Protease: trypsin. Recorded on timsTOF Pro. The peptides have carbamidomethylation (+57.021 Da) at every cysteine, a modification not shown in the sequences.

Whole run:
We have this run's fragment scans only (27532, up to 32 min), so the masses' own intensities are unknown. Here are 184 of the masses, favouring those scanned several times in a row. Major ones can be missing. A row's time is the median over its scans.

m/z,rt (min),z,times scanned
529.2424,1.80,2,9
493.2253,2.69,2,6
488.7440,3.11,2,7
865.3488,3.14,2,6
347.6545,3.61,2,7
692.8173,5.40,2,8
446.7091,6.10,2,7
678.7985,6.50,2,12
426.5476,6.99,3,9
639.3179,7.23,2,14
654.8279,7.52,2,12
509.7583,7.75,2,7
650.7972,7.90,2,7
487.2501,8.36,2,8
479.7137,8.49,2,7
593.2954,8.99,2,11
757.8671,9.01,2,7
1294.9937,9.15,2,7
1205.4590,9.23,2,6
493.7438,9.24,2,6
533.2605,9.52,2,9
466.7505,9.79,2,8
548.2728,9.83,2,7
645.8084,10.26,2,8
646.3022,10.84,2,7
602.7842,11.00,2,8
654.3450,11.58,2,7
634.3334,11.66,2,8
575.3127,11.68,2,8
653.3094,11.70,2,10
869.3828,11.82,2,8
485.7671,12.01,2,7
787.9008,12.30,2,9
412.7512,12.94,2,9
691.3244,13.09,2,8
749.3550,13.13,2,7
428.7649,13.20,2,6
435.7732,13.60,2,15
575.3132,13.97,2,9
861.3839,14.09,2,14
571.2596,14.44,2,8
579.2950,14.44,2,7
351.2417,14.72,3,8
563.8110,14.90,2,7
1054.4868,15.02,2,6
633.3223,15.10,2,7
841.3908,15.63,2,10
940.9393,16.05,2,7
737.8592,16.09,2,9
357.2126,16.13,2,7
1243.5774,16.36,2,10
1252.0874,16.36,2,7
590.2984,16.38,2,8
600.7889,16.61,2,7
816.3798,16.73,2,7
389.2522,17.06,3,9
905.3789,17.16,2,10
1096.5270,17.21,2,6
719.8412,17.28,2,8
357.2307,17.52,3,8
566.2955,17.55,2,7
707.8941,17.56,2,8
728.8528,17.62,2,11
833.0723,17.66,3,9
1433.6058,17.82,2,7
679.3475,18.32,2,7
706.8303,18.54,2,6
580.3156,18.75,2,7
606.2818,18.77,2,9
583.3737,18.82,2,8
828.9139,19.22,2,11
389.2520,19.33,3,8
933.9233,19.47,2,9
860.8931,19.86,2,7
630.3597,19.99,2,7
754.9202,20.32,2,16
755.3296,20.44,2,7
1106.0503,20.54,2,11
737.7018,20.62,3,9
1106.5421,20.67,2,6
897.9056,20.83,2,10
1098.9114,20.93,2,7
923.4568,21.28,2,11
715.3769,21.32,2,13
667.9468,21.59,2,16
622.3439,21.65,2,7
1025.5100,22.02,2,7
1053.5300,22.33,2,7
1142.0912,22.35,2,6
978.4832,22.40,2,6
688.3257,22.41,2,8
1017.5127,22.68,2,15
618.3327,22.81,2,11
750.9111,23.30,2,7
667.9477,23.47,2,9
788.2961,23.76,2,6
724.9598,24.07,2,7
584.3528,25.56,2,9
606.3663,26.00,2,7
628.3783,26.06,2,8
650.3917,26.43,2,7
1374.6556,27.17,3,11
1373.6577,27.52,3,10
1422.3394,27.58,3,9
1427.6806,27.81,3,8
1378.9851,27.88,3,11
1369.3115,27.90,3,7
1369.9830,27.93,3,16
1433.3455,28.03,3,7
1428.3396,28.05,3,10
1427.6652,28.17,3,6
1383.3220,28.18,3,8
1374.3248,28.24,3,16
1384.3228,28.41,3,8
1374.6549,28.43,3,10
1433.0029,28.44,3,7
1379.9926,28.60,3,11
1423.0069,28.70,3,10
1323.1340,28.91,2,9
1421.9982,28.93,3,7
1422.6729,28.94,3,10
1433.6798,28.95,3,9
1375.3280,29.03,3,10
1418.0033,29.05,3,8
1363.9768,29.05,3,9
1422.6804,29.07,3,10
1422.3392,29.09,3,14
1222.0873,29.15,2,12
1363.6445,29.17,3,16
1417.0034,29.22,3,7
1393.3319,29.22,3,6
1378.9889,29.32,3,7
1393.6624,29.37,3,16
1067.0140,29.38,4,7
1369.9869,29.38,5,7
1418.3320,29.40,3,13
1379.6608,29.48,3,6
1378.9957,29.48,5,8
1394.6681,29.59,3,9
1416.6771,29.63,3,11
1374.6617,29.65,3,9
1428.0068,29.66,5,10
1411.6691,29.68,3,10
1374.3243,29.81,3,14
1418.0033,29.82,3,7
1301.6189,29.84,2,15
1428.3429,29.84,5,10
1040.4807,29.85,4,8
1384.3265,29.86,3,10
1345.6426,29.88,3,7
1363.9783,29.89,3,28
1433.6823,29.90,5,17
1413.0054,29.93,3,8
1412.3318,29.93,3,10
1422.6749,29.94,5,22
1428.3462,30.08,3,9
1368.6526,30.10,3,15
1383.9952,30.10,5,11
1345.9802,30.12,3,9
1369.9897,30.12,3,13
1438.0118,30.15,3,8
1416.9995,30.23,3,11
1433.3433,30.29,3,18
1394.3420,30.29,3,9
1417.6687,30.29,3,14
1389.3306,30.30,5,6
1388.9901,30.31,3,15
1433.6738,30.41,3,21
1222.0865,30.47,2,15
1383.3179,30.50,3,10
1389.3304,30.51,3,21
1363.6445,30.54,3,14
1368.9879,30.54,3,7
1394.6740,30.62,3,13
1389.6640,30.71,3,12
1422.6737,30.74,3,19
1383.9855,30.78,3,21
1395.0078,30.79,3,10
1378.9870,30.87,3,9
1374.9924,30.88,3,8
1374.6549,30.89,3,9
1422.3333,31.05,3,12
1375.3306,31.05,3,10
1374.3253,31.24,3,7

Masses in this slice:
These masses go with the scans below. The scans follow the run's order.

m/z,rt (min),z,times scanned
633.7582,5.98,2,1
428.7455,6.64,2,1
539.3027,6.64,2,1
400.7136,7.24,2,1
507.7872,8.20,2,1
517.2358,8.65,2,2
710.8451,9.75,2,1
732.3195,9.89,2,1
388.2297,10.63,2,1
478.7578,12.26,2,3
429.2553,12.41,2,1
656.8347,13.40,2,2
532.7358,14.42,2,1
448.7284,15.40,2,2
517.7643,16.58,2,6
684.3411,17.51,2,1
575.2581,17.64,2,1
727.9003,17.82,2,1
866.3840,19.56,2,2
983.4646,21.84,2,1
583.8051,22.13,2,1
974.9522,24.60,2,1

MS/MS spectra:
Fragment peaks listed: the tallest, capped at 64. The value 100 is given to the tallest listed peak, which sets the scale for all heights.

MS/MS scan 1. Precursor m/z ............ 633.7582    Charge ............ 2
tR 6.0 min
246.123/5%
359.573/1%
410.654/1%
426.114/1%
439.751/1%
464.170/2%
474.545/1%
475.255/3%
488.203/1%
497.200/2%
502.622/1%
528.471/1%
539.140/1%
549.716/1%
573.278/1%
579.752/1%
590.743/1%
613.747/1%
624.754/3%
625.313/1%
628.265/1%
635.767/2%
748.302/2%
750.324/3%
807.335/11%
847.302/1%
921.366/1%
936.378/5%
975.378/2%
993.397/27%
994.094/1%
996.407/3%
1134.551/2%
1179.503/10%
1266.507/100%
Best hit: SWGEGCDRDGK (secure, 99%)
Fragment matches: 475.255 y4, 750.324 y6, 807.335 y7, 936.378 y8, 993.397 y9, 497.200 y9²⁺, 1179.503 y10, 975.378 y9-H2O, 488.203 y9-H2O²⁺, 246.123 a2, 624.754 precursor-H2O²⁺, 1266.507 precursor

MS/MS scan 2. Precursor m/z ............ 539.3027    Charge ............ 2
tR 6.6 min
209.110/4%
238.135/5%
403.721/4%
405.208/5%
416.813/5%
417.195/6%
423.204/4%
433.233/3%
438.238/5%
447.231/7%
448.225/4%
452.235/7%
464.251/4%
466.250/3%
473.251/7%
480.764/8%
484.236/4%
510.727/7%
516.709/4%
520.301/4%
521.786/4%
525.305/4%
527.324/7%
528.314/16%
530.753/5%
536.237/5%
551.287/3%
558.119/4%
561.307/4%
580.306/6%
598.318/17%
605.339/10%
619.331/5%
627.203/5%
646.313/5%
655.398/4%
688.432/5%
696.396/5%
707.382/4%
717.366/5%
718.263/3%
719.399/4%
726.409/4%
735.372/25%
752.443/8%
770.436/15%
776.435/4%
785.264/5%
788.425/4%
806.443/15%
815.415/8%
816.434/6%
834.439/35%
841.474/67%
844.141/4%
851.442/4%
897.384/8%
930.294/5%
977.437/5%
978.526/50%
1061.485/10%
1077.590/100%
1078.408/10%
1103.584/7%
Best hit: VHADKPSVPK (secure, 99%)
Fragment matches: 527.324 y5, 655.398 y6, 770.436 y7, 841.474 y8, 978.526 y9, 423.204 b4, 551.287 b5, 735.372 b7, 834.439 b8, 466.250 b9²⁺, 480.764 y9-H2O²⁺, 717.366 b7-H2O, 816.434 b8-H2O, 707.382 a7, 806.443 a8, 1077.590 precursor

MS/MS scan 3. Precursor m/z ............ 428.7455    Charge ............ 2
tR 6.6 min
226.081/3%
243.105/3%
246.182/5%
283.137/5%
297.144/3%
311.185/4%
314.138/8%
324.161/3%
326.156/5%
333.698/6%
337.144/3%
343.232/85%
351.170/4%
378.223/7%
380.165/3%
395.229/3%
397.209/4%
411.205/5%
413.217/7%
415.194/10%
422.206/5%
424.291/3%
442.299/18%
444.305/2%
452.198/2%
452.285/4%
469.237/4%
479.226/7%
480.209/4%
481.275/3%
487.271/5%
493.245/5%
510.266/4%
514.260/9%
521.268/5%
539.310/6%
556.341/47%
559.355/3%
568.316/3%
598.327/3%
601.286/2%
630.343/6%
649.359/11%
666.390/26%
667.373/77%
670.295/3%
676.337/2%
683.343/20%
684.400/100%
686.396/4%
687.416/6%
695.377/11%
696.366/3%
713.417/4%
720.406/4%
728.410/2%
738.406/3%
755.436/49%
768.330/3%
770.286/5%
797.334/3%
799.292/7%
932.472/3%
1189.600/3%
Best hit: TAQNVPVK (secure, 99%)
Fragment matches: 246.182 y2, 343.232 y3, 442.299 y4, 556.341 y5, 684.400 y6, 755.436 y7, 378.223 y7²⁺, 415.194 b4, 514.260 b5, 424.291 y4-H2O, 539.310 y5-NH3, 667.373 y6-NH3, 738.406 y7-NH3, 283.137 b3-H2O, 243.105 internal QN

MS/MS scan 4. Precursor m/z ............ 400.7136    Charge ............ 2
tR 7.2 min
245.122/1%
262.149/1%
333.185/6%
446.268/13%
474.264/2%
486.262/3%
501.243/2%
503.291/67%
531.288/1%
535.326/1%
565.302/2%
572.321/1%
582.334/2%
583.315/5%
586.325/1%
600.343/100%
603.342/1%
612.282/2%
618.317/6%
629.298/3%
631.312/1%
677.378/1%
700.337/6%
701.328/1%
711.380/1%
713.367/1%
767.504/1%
Best hit: AEPGLASR (secure, 99%)
Fragment matches: 262.149 y2, 333.185 y3, 446.268 y4, 503.291 y5, 600.343 y6, 245.122 y2-NH3, 486.262 y5-NH3, 582.334 y6-H2O, 583.315 y6-NH3, 711.380 y7-H2O

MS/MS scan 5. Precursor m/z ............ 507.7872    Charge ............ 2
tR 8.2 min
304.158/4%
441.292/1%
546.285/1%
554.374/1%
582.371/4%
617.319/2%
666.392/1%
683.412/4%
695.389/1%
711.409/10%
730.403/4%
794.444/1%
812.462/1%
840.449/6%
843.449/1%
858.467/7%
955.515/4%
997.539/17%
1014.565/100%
Best hit: RQLALEER (secure, 99%)
Fragment matches: 304.158 y2, 546.285 y4, 617.319 y5, 730.403 y6, 858.467 y7, 582.371 b5, 711.409 b6, 840.449 b7, 554.374 a5, 683.412 a6, 1014.565 precursor

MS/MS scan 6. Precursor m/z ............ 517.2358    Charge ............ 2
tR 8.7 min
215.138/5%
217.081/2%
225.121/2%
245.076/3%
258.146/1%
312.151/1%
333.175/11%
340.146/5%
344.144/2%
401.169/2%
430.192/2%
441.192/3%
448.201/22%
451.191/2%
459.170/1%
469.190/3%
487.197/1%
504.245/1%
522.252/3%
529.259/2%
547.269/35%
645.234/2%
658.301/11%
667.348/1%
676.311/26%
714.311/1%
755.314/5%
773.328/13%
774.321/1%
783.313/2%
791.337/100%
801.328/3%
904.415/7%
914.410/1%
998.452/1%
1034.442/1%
Best hit: EIDEVDGEK (secure, 99%)
Fragment matches: 333.175 y3, 448.201 y4, 547.269 y5, 676.311 y6, 791.337 y7, 904.415 y8, 487.197 b4, 258.146 y2-H2O, 430.192 y4-H2O, 529.259 y5-H2O, 658.301 y6-H2O, 773.328 y7-H2O, 225.121 b2-H2O, 340.146 b3-H2O, 469.190 b4-H2O, 215.138 a2, 217.081 internal DE-CO, 245.076 internal DE, 344.144 internal DEV, 459.170 internal DEVD

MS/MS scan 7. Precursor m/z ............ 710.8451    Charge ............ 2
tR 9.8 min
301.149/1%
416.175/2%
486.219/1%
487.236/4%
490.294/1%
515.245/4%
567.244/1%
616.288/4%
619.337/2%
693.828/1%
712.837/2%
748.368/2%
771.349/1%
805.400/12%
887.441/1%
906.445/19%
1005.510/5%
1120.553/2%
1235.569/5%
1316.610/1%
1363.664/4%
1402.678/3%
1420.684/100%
Best hit: GKDDVTGEELTTR (secure, 99%)
Fragment matches: 490.294 y4, 619.337 y5, 805.400 y7, 906.445 y8, 1005.510 y9, 1120.553 y10, 1235.569 y11, 1363.664 y12, 301.149 b3, 416.175 b4, 515.245 b5, 616.288 b6, 1420.684 precursor

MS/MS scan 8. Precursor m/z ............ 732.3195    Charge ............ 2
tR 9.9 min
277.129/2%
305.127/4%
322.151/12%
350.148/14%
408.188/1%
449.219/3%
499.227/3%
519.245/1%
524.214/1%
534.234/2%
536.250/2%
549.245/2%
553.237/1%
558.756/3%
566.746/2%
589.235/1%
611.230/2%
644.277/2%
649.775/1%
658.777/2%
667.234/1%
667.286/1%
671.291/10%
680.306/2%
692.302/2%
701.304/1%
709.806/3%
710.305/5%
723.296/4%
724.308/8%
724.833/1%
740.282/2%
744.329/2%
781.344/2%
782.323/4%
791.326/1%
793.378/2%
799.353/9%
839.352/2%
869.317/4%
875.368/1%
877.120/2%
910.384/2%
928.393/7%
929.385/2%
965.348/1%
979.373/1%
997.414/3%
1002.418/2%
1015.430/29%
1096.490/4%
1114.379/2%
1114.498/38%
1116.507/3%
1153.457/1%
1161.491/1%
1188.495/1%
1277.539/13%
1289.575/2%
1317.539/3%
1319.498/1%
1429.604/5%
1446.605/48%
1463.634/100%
Best hit: WYVSEQHEEEK (secure, 99%)
Fragment matches: 534.234 y4, 671.291 y5, 799.353 y6, 928.393 y7, 1015.430 y8, 1114.498 y9, 1277.539 y10, 350.148 b2, 449.219 b3, 536.250 b4, 1188.495 b9, 1317.539 b10, 781.344 y6-H2O, 782.323 y6-NH3, 910.384 y7-H2O, 997.414 y8-H2O, 1096.490 y9-H2O, 549.245 y9-NH3²⁺, 322.151 a2, 1463.634 precursor

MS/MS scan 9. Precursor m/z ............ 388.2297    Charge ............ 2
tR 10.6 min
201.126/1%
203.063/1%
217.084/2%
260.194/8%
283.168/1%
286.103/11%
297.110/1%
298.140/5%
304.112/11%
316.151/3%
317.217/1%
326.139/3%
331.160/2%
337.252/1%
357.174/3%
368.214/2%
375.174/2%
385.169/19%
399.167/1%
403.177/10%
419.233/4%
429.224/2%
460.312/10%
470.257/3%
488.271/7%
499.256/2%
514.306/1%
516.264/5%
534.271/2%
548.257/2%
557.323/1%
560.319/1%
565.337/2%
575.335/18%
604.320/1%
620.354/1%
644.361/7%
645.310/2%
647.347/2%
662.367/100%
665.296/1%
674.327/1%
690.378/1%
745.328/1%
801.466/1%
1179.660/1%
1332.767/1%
Best hit: ISDSLLK (secure, 98%)
Fragment matches: 260.194 y2, 460.312 y4, 575.335 y5, 662.367 y6, 201.126 b2, 316.151 b3, 403.177 b4, 516.264 b5, 557.323 y5-H2O, 644.361 y6-H2O, 298.140 b3-H2O, 385.169 b4-H2O, 488.271 a5, 203.063 internal SD

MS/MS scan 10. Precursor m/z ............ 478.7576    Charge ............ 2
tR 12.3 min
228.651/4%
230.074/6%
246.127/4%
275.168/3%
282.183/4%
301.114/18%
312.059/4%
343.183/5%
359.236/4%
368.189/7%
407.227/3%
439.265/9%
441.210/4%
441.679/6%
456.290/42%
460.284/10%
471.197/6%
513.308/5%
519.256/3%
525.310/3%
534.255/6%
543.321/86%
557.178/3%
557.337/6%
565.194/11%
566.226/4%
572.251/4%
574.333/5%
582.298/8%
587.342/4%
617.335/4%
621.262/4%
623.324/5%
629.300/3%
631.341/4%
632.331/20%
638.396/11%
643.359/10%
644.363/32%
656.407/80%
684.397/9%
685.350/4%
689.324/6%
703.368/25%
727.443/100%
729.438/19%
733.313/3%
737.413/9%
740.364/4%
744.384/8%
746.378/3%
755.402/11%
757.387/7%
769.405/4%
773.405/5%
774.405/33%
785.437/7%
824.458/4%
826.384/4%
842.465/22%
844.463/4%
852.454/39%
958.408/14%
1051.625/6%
Best hit: NDALSPAIR (secure, 99%)
Fragment matches: 359.236 y3, 456.290 y4, 228.651 y4²⁺, 543.321 y5, 656.407 y6, 727.443 y7, 842.465 y8, 230.074 b2, 301.114 b3, 439.265 y4-NH3, 525.310 y5-H2O, 638.396 y6-H2O, 824.458 y8-H2O

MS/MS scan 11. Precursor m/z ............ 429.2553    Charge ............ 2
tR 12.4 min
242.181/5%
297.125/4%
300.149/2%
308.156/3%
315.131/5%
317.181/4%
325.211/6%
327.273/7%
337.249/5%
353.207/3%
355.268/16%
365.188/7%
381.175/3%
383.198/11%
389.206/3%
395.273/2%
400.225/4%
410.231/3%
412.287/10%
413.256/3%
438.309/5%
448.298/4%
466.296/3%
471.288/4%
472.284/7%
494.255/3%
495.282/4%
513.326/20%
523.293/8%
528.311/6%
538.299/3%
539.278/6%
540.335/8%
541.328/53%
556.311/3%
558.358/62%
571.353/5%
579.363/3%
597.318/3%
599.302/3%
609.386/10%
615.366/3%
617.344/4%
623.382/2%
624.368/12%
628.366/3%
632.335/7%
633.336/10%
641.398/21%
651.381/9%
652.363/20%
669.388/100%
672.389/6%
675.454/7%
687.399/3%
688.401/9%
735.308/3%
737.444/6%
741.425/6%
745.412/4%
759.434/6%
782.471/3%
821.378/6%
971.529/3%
Best hit: KIIGEQLG (probable, 95%)
Fragment matches: 317.181 y3, 242.181 b2, 355.268 b3, 412.287 b4, 541.328 b5, 669.388 b6, 782.471 b7, 300.149 y3-NH3, 599.302 y6-NH3, 651.381 b6-H2O, 652.363 b6-NH3, 327.273 a3, 641.398 a6

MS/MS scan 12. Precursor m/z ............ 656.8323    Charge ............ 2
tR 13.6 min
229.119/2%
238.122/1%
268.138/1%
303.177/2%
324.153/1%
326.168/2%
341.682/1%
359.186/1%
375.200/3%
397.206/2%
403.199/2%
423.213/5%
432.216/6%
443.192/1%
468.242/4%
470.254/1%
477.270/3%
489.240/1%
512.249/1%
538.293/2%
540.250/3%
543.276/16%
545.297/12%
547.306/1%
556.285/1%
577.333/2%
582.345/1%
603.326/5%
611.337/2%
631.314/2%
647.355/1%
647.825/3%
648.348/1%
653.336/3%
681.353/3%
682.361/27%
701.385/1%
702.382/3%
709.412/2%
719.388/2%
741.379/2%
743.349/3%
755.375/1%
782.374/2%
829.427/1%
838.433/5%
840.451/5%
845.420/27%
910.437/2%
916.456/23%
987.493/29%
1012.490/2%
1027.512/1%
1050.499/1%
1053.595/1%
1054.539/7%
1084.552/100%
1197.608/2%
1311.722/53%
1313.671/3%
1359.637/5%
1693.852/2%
Best hit: DLPAAYHIEQR (secure, 99%)
Fragment matches: 303.177 y2, 432.216 y3, 545.297 y4, 682.361 y5, 341.682 y5²⁺, 845.420 y6, 423.213 y6²⁺, 916.456 y7, 987.493 y8, 1084.552 y9, 229.119 b2, 326.168 b3, 397.206 b4, 468.242 b5, 647.825 precursor-H2O²⁺, 540.250 internal PAAYH, 653.336 internal PAAYHI

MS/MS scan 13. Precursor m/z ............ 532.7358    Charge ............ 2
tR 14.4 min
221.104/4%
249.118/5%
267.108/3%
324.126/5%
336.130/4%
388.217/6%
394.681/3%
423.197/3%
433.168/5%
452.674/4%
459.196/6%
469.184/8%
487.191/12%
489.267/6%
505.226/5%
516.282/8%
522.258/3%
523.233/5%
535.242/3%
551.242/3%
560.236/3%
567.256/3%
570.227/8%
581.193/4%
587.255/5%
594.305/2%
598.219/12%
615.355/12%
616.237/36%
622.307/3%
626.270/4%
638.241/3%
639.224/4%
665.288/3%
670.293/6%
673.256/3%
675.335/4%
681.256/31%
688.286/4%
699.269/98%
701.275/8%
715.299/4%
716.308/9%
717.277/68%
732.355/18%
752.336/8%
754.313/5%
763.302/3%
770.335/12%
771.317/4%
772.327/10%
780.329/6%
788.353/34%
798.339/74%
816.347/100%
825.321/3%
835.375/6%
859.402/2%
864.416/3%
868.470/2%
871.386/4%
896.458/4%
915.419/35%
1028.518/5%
Best hit: EHGYETVVM (secure, 99%)
Fragment matches: 267.108 b2, 324.126 b3, 487.191 b4, 616.237 b5, 717.277 b6, 816.347 b7, 915.419 b8, 469.184 b4-H2O, 598.219 b5-H2O, 699.269 b6-H2O, 798.339 b7-H2O, 459.196 a4, 788.353 a7

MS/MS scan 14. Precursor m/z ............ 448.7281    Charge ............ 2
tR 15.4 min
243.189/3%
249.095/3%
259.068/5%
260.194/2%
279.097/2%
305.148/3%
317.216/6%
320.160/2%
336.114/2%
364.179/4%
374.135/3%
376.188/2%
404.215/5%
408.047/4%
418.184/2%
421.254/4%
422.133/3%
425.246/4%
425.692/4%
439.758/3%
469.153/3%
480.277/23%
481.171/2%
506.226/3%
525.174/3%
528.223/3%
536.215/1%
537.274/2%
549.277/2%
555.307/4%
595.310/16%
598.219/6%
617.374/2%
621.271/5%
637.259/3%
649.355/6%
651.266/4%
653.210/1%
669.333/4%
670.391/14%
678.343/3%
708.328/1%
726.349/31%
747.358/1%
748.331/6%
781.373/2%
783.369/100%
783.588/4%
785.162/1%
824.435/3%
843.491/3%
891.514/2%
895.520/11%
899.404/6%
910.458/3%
Best hit: LGMDYGLK (secure, 99%)
Fragment matches: 260.194 y2, 317.216 y3, 480.277 y4, 595.310 y5, 726.349 y6, 783.369 y7, 637.259 b6, 708.328 y6-H2O, 279.097 internal DY, 336.114 internal DYG

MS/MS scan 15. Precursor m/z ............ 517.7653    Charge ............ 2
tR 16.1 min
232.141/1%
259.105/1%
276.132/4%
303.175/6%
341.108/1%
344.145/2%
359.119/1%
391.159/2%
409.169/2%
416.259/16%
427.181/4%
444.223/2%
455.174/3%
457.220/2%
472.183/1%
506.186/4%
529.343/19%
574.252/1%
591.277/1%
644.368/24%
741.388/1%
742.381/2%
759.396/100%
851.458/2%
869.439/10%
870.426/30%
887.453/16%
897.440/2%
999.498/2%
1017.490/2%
Best hit: FQDDILAGR (secure, 99%)
Fragment matches: 232.141 y2, 303.175 y3, 416.259 y4, 529.343 y5, 644.368 y6, 759.396 y7, 887.453 y8, 276.132 b2, 391.159 b3, 506.186 b4, 741.388 y7-H2O, 869.439 y8-H2O, 870.426 y8-NH3, 259.105 b2-NH3, 344.145 internal DDI, 359.119 internal QDD

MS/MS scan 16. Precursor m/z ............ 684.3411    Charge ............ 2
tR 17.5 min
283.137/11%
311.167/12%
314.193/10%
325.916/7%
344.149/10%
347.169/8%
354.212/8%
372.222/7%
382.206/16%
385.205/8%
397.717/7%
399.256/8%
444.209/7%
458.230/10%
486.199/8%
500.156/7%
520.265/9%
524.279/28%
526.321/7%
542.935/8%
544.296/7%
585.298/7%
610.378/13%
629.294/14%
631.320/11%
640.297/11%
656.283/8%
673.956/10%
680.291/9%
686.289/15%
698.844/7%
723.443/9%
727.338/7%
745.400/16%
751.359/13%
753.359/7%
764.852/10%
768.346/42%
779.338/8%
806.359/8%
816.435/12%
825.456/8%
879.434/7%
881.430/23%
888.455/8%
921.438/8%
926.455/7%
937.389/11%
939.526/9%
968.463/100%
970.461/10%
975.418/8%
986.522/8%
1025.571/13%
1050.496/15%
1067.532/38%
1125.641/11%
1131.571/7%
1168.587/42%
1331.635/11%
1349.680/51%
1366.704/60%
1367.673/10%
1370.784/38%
Best hit: AQTVSLEDYVSR (secure, 99%)
Fragment matches: 524.279 y4, 768.346 y6, 881.430 y7, 968.463 y8, 1067.532 y9, 1168.587 y10, 1050.496 y9-NH3, 283.137 b3-H2O, 382.206 b4-H2O, 1367.673 precursor

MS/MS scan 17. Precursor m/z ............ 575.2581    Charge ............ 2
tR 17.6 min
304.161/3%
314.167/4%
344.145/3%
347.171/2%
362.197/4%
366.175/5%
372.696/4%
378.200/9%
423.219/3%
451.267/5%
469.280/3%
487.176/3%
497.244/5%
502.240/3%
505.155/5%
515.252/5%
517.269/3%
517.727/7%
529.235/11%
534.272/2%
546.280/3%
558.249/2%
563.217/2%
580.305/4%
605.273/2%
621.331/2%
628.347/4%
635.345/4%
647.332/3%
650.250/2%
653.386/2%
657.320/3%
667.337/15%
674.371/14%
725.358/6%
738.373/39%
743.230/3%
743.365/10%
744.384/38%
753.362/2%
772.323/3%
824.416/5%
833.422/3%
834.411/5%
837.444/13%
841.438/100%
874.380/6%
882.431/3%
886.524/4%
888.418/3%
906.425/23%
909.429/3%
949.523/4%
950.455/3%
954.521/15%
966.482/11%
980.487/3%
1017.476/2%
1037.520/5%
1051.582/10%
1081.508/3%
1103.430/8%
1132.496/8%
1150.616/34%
Best hit: DQYDLHPVY (probable, 85%)
Fragment matches: 378.200 y3, 515.252 y4, 628.347 y5, 743.365 y6, 906.425 y7, 772.323 b6, 497.244 y4-H2O, 725.358 y6-H2O, 888.418 y7-H2O, 1017.476 y8-NH3, 505.155 b4-NH3

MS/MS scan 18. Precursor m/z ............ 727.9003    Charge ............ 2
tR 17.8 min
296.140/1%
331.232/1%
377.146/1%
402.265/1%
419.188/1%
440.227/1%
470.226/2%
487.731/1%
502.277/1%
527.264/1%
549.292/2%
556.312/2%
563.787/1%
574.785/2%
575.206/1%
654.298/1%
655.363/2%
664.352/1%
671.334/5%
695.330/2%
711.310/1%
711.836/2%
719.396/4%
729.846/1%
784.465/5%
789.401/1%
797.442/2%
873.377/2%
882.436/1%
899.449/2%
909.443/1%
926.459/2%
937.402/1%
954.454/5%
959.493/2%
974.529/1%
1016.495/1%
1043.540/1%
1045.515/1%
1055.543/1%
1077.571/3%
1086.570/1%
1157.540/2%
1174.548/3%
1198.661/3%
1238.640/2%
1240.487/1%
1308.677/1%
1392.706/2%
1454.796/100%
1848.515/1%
Best hit: KQLGEDPWVAIAK (secure, 99%)
Fragment matches: 331.232 y3, 402.265 y4, 784.465 y7, 1198.661 y11, 556.312 b5, 671.334 b6, 954.454 b8, 527.264 b9²⁺, 1308.677 b12, 654.298 b6-NH3, 926.459 a8, 719.396 precursor-NH3²⁺, 1454.796 precursor

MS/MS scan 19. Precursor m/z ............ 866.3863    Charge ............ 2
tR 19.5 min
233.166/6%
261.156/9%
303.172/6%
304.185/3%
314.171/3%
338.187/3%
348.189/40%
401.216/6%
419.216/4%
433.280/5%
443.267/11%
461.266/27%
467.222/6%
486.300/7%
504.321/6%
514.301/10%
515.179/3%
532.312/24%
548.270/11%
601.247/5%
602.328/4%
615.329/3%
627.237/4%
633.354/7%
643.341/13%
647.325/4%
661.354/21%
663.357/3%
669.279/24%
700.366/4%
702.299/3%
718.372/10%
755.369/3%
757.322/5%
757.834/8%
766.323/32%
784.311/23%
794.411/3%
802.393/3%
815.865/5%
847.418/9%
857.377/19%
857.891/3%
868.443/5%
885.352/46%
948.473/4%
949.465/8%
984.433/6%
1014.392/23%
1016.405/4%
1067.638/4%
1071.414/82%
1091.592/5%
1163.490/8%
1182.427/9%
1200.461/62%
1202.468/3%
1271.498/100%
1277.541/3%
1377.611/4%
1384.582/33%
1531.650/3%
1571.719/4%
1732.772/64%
Best hit: SLFLAEGETDSDEYR (secure, 99%)
Fragment matches: 338.187 y2, 467.222 y3, 669.279 y5, 784.311 y6, 885.352 y7, 1014.392 y8, 1071.414 y9, 1200.461 y10, 1271.498 y11, 1384.582 y12, 1531.650 y13, 766.323 y13²⁺, 348.189 b3, 532.312 b5, 661.354 b6, 718.372 b7, 847.418 b8, 948.473 b9, 627.237 y11-H2O²⁺, 757.322 y13-H2O²⁺, 443.267 b4-H2O, 514.301 b5-H2O, 643.341 b6-H2O, 700.366 b7-H2O, 633.354 a6, 857.377 precursor-H2O²⁺, 857.891 precursor-NH3²⁺, 314.171 internal LAE

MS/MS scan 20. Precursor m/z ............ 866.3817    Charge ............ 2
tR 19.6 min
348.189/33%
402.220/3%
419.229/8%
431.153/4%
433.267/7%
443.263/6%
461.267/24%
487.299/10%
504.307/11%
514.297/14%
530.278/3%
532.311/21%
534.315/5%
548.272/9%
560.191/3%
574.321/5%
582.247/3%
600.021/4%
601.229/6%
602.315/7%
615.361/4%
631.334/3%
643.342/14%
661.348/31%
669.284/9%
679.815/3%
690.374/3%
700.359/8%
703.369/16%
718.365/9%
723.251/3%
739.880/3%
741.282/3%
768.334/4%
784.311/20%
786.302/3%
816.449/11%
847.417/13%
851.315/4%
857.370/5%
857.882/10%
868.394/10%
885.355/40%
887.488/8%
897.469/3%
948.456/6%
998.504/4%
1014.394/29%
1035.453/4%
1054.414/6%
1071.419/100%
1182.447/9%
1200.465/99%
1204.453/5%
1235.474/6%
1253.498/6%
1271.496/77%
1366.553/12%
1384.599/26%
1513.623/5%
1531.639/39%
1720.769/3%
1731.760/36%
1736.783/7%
The same precursor as scan 19 and at about the same time. The peaks in common include scan 19's y6, y7, y8, y9, y10, y11, y12 and y13.
Best hit: SLFLAEGETDSDEYR (secure, 99%)
Fragment matches: 582.247 y4, 669.284 y5, 784.311 y6, 885.355 y7, 1014.394 y8, 1071.419 y9, 1200.465 y10, 1271.496 y11, 1384.599 y12, 1531.639 y13, 348.189 b3, 461.267 b4, 532.311 b5, 661.348 b6, 718.365 b7, 847.417 b8, 948.456 b9, 1054.414 y9-NH3, 1182.447 y10-H2O, 1253.498 y11-H2O, 1366.553 y12-H2O, 1513.623 y13-H2O, 443.263 b4-H2O, 514.297 b5-H2O, 643.342 b6-H2O, 700.359 b7-H2O, 690.374 a7, 857.370 precursor-H2O²⁺, 857.882 precursor-NH3²⁺, 1731.760 precursor

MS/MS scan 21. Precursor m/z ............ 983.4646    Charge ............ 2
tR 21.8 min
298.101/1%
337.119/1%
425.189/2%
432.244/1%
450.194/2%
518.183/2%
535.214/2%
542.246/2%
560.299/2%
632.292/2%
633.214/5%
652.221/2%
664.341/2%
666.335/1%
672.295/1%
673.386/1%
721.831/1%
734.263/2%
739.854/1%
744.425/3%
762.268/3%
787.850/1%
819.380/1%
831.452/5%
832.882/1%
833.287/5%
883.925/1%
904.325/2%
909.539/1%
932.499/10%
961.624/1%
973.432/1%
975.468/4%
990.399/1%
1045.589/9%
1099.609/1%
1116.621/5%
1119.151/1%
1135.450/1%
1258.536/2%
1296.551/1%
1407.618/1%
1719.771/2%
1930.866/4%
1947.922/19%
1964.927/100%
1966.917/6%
Best hit: QADYGDEAALTSALQGVEK (secure, 99%)
Fragment matches: 432.244 y4, 560.299 y5, 673.386 y6, 744.425 y7, 831.452 y8, 932.499 y9, 1045.589 y10, 1116.621 y11, 883.925 y17²⁺, 535.214 b5, 1099.609 y11-NH3, 298.101 b3-NH3, 518.183 b5-NH3, 633.214 b6-NH3, 762.268 b7-NH3, 833.287 b8-NH3, 904.325 b9-NH3

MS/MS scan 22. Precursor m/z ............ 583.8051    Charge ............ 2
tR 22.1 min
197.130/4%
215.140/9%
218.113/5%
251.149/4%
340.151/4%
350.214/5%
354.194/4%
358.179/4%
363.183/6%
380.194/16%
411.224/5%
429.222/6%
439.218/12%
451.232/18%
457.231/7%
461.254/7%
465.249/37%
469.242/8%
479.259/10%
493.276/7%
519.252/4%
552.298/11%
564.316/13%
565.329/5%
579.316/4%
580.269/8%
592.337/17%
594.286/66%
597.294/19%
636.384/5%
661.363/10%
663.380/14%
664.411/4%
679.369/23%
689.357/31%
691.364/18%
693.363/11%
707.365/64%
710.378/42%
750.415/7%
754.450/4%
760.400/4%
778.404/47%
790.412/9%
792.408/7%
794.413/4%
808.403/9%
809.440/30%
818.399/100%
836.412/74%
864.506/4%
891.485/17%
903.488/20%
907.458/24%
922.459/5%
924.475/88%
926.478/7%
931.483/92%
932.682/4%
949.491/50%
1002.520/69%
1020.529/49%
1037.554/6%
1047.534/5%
Best hit: ELDVLHELAQ (secure, 99%)
Fragment matches: 218.113 y2, 597.294 y5, 710.378 y6, 809.440 y7, 924.475 y8, 1037.554 y9, 457.231 b4, 707.365 b6, 354.194 b6²⁺, 836.412 b7, 949.491 b8, 1020.529 b9, 580.269 y5-NH3, 693.363 y6-NH3, 792.408 y7-NH3, 907.458 y8-NH3, 340.151 b3-H2O, 439.218 b4-H2O, 552.298 b5-H2O, 689.357 b6-H2O, 818.399 b7-H2O, 931.483 b8-H2O, 1002.520 b9-H2O, 215.140 a2, 679.369 a6, 251.149 internal LH, 350.214 internal VLH, 479.259 internal VLHE, 493.276 internal LHEL

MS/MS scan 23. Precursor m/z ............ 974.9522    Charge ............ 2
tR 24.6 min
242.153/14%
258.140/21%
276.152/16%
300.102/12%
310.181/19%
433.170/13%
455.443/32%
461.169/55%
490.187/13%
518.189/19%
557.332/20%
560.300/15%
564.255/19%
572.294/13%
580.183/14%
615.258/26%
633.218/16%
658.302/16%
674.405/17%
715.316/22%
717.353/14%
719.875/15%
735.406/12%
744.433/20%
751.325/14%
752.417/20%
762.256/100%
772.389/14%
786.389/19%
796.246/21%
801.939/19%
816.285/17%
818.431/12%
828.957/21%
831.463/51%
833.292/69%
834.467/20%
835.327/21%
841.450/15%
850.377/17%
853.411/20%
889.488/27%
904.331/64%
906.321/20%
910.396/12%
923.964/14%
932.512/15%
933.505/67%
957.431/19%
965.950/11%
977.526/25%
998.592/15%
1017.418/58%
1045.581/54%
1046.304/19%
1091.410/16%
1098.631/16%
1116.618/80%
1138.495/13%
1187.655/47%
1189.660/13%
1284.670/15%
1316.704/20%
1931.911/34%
Against scan 21, this peptide measures about 17.02 Da lighter. Shared peaks include that scan's y5, y7, y8, y9, y10 and y11. Moved by the same mass: scan 21's b5 to 518.189.
Best hit: [Gln->pyro-Glu]-QADYGDEAALTSALQGVEK (secure, 99%)
Fragment matches: 276.152 y2, 560.300 y5, 744.433 y7, 831.463 y8, 932.512 y9, 1045.581 y10, 1116.618 y11, 1187.655 y12, 1316.704 y13, 461.169 b4, 518.189 b5, 633.218 b6, 762.256 b7, 833.292 b8, 904.331 b9, 1017.418 b10, 258.140 y2-H2O, 1098.631 y11-H2O, 433.170 a4, 965.950 precursor-H2O²⁺

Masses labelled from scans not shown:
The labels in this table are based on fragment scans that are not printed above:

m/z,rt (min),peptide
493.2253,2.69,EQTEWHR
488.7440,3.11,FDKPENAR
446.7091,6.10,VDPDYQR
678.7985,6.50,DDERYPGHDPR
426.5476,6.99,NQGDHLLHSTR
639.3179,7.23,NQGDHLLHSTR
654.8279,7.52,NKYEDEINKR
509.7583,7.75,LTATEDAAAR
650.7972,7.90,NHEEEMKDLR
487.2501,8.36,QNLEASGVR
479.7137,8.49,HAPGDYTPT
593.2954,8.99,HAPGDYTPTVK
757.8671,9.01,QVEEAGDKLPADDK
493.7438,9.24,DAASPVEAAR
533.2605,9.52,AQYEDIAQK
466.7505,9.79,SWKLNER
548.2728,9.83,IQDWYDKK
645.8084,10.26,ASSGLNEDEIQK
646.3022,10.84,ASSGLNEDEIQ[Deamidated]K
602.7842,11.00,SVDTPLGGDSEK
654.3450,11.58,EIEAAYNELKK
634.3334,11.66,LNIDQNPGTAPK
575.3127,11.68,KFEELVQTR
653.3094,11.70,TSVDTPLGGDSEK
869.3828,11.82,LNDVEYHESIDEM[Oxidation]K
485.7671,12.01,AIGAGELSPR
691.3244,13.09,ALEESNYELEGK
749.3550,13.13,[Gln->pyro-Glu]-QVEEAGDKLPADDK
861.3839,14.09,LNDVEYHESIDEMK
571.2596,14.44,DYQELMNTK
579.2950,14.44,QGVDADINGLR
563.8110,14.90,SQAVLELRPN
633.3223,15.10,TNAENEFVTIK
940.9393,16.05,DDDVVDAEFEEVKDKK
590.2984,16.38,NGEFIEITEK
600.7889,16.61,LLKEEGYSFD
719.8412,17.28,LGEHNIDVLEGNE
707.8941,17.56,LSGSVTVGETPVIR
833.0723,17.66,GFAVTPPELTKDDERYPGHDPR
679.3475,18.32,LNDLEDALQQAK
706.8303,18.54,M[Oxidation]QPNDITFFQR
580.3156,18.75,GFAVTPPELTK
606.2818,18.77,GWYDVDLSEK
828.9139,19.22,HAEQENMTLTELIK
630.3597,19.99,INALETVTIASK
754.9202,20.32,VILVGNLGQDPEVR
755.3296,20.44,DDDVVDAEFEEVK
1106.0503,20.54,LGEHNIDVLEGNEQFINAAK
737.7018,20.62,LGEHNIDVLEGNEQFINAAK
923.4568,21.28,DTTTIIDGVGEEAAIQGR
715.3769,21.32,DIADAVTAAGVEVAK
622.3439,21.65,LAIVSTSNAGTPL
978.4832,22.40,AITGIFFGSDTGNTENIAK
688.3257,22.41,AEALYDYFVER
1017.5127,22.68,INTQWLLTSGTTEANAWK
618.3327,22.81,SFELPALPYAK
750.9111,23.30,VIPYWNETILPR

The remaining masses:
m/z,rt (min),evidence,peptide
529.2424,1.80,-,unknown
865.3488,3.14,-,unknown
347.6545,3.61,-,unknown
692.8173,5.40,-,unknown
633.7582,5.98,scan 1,SWGEGCDRDGK
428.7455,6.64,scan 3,TAQNVPVK
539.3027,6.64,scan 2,VHADKPSVPK
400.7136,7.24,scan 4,AEPGLASR
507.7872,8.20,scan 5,RQLALEER
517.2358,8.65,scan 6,EIDEVDGEK
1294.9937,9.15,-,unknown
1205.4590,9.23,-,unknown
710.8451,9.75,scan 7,GKDDVTGEELTTR
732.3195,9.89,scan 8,WYVSEQHEEEK
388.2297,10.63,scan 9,ISDSLLK
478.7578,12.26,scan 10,NDALSPAIR
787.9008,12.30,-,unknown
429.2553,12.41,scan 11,KIIGEQLG
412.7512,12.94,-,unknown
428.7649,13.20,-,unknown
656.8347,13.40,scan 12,DLPAAYHIEQR
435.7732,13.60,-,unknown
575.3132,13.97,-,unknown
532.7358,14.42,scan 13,EHGYETVVM
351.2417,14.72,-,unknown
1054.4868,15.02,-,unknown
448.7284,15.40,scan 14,LGMDYGLK
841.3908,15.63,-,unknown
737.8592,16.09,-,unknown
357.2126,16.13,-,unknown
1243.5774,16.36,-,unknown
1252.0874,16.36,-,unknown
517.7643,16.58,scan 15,FQDDILAGR
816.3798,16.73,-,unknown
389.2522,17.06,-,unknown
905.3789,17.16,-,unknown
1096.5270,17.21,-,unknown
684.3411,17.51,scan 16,AQTVSLEDYVSR
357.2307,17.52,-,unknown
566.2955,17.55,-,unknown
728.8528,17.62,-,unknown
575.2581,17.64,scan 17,DQYDLHPVY
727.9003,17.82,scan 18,KQLGEDPWVAIAK
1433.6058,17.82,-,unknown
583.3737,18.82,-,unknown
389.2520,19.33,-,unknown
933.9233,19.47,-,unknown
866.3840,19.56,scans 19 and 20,SLFLAEGETDSDEYR
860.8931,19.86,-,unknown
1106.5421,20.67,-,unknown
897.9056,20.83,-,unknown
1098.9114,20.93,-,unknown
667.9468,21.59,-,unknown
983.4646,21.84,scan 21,QADYGDEAALTSALQGVEK
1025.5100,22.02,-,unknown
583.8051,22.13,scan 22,ELDVLHELAQ
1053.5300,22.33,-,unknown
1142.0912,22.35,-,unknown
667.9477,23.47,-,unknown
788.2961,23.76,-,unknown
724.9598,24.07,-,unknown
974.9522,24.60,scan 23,[Gln->pyro-Glu]-QADYGDEAALTSALQGVEK
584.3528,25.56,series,"likely a PEG-type polymer or detergent, one of a series 44.026 Da apart in neutral mass"
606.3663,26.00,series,"likely a PEG-type polymer or detergent, one of a series 44.026 Da apart in neutral mass"
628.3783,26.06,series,"likely a PEG-type polymer or detergent, one of a series 44.026 Da apart in neutral mass"
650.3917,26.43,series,"likely a PEG-type polymer or detergent, one of a series 44.026 Da apart in neutral mass"
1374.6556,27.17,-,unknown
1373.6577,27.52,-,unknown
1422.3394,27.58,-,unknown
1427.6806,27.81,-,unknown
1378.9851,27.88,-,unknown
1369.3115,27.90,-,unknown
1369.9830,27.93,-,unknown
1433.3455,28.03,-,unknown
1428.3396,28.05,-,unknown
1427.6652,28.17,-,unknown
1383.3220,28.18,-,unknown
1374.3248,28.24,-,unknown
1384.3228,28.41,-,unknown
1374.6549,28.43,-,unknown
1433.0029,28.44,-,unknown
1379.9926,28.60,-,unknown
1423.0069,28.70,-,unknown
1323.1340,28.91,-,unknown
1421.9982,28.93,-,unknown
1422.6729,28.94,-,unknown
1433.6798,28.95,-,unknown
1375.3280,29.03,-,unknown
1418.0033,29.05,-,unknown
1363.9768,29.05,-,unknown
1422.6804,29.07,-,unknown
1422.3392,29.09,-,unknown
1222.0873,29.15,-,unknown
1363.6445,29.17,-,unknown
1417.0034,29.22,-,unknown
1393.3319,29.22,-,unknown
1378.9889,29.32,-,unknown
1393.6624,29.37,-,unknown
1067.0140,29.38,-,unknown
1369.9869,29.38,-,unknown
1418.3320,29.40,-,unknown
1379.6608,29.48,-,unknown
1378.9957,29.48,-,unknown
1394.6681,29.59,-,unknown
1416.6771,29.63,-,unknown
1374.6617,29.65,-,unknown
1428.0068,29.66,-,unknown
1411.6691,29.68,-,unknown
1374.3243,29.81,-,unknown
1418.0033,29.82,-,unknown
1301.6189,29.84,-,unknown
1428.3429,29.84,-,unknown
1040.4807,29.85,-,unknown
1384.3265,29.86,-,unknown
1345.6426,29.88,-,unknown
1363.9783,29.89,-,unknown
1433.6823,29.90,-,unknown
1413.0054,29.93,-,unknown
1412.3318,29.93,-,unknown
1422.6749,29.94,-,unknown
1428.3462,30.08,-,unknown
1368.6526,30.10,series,"likely a PEG-type polymer or detergent, one of a series 44.026 Da apart in neutral mass"
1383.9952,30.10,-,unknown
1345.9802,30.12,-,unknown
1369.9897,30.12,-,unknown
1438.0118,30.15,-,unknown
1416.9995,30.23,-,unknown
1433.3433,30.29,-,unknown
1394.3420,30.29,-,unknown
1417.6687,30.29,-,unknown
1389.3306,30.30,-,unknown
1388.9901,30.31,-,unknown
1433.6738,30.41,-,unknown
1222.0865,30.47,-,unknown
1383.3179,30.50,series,"likely a PEG-type polymer or detergent, one of a series 44.026 Da apart in neutral mass"
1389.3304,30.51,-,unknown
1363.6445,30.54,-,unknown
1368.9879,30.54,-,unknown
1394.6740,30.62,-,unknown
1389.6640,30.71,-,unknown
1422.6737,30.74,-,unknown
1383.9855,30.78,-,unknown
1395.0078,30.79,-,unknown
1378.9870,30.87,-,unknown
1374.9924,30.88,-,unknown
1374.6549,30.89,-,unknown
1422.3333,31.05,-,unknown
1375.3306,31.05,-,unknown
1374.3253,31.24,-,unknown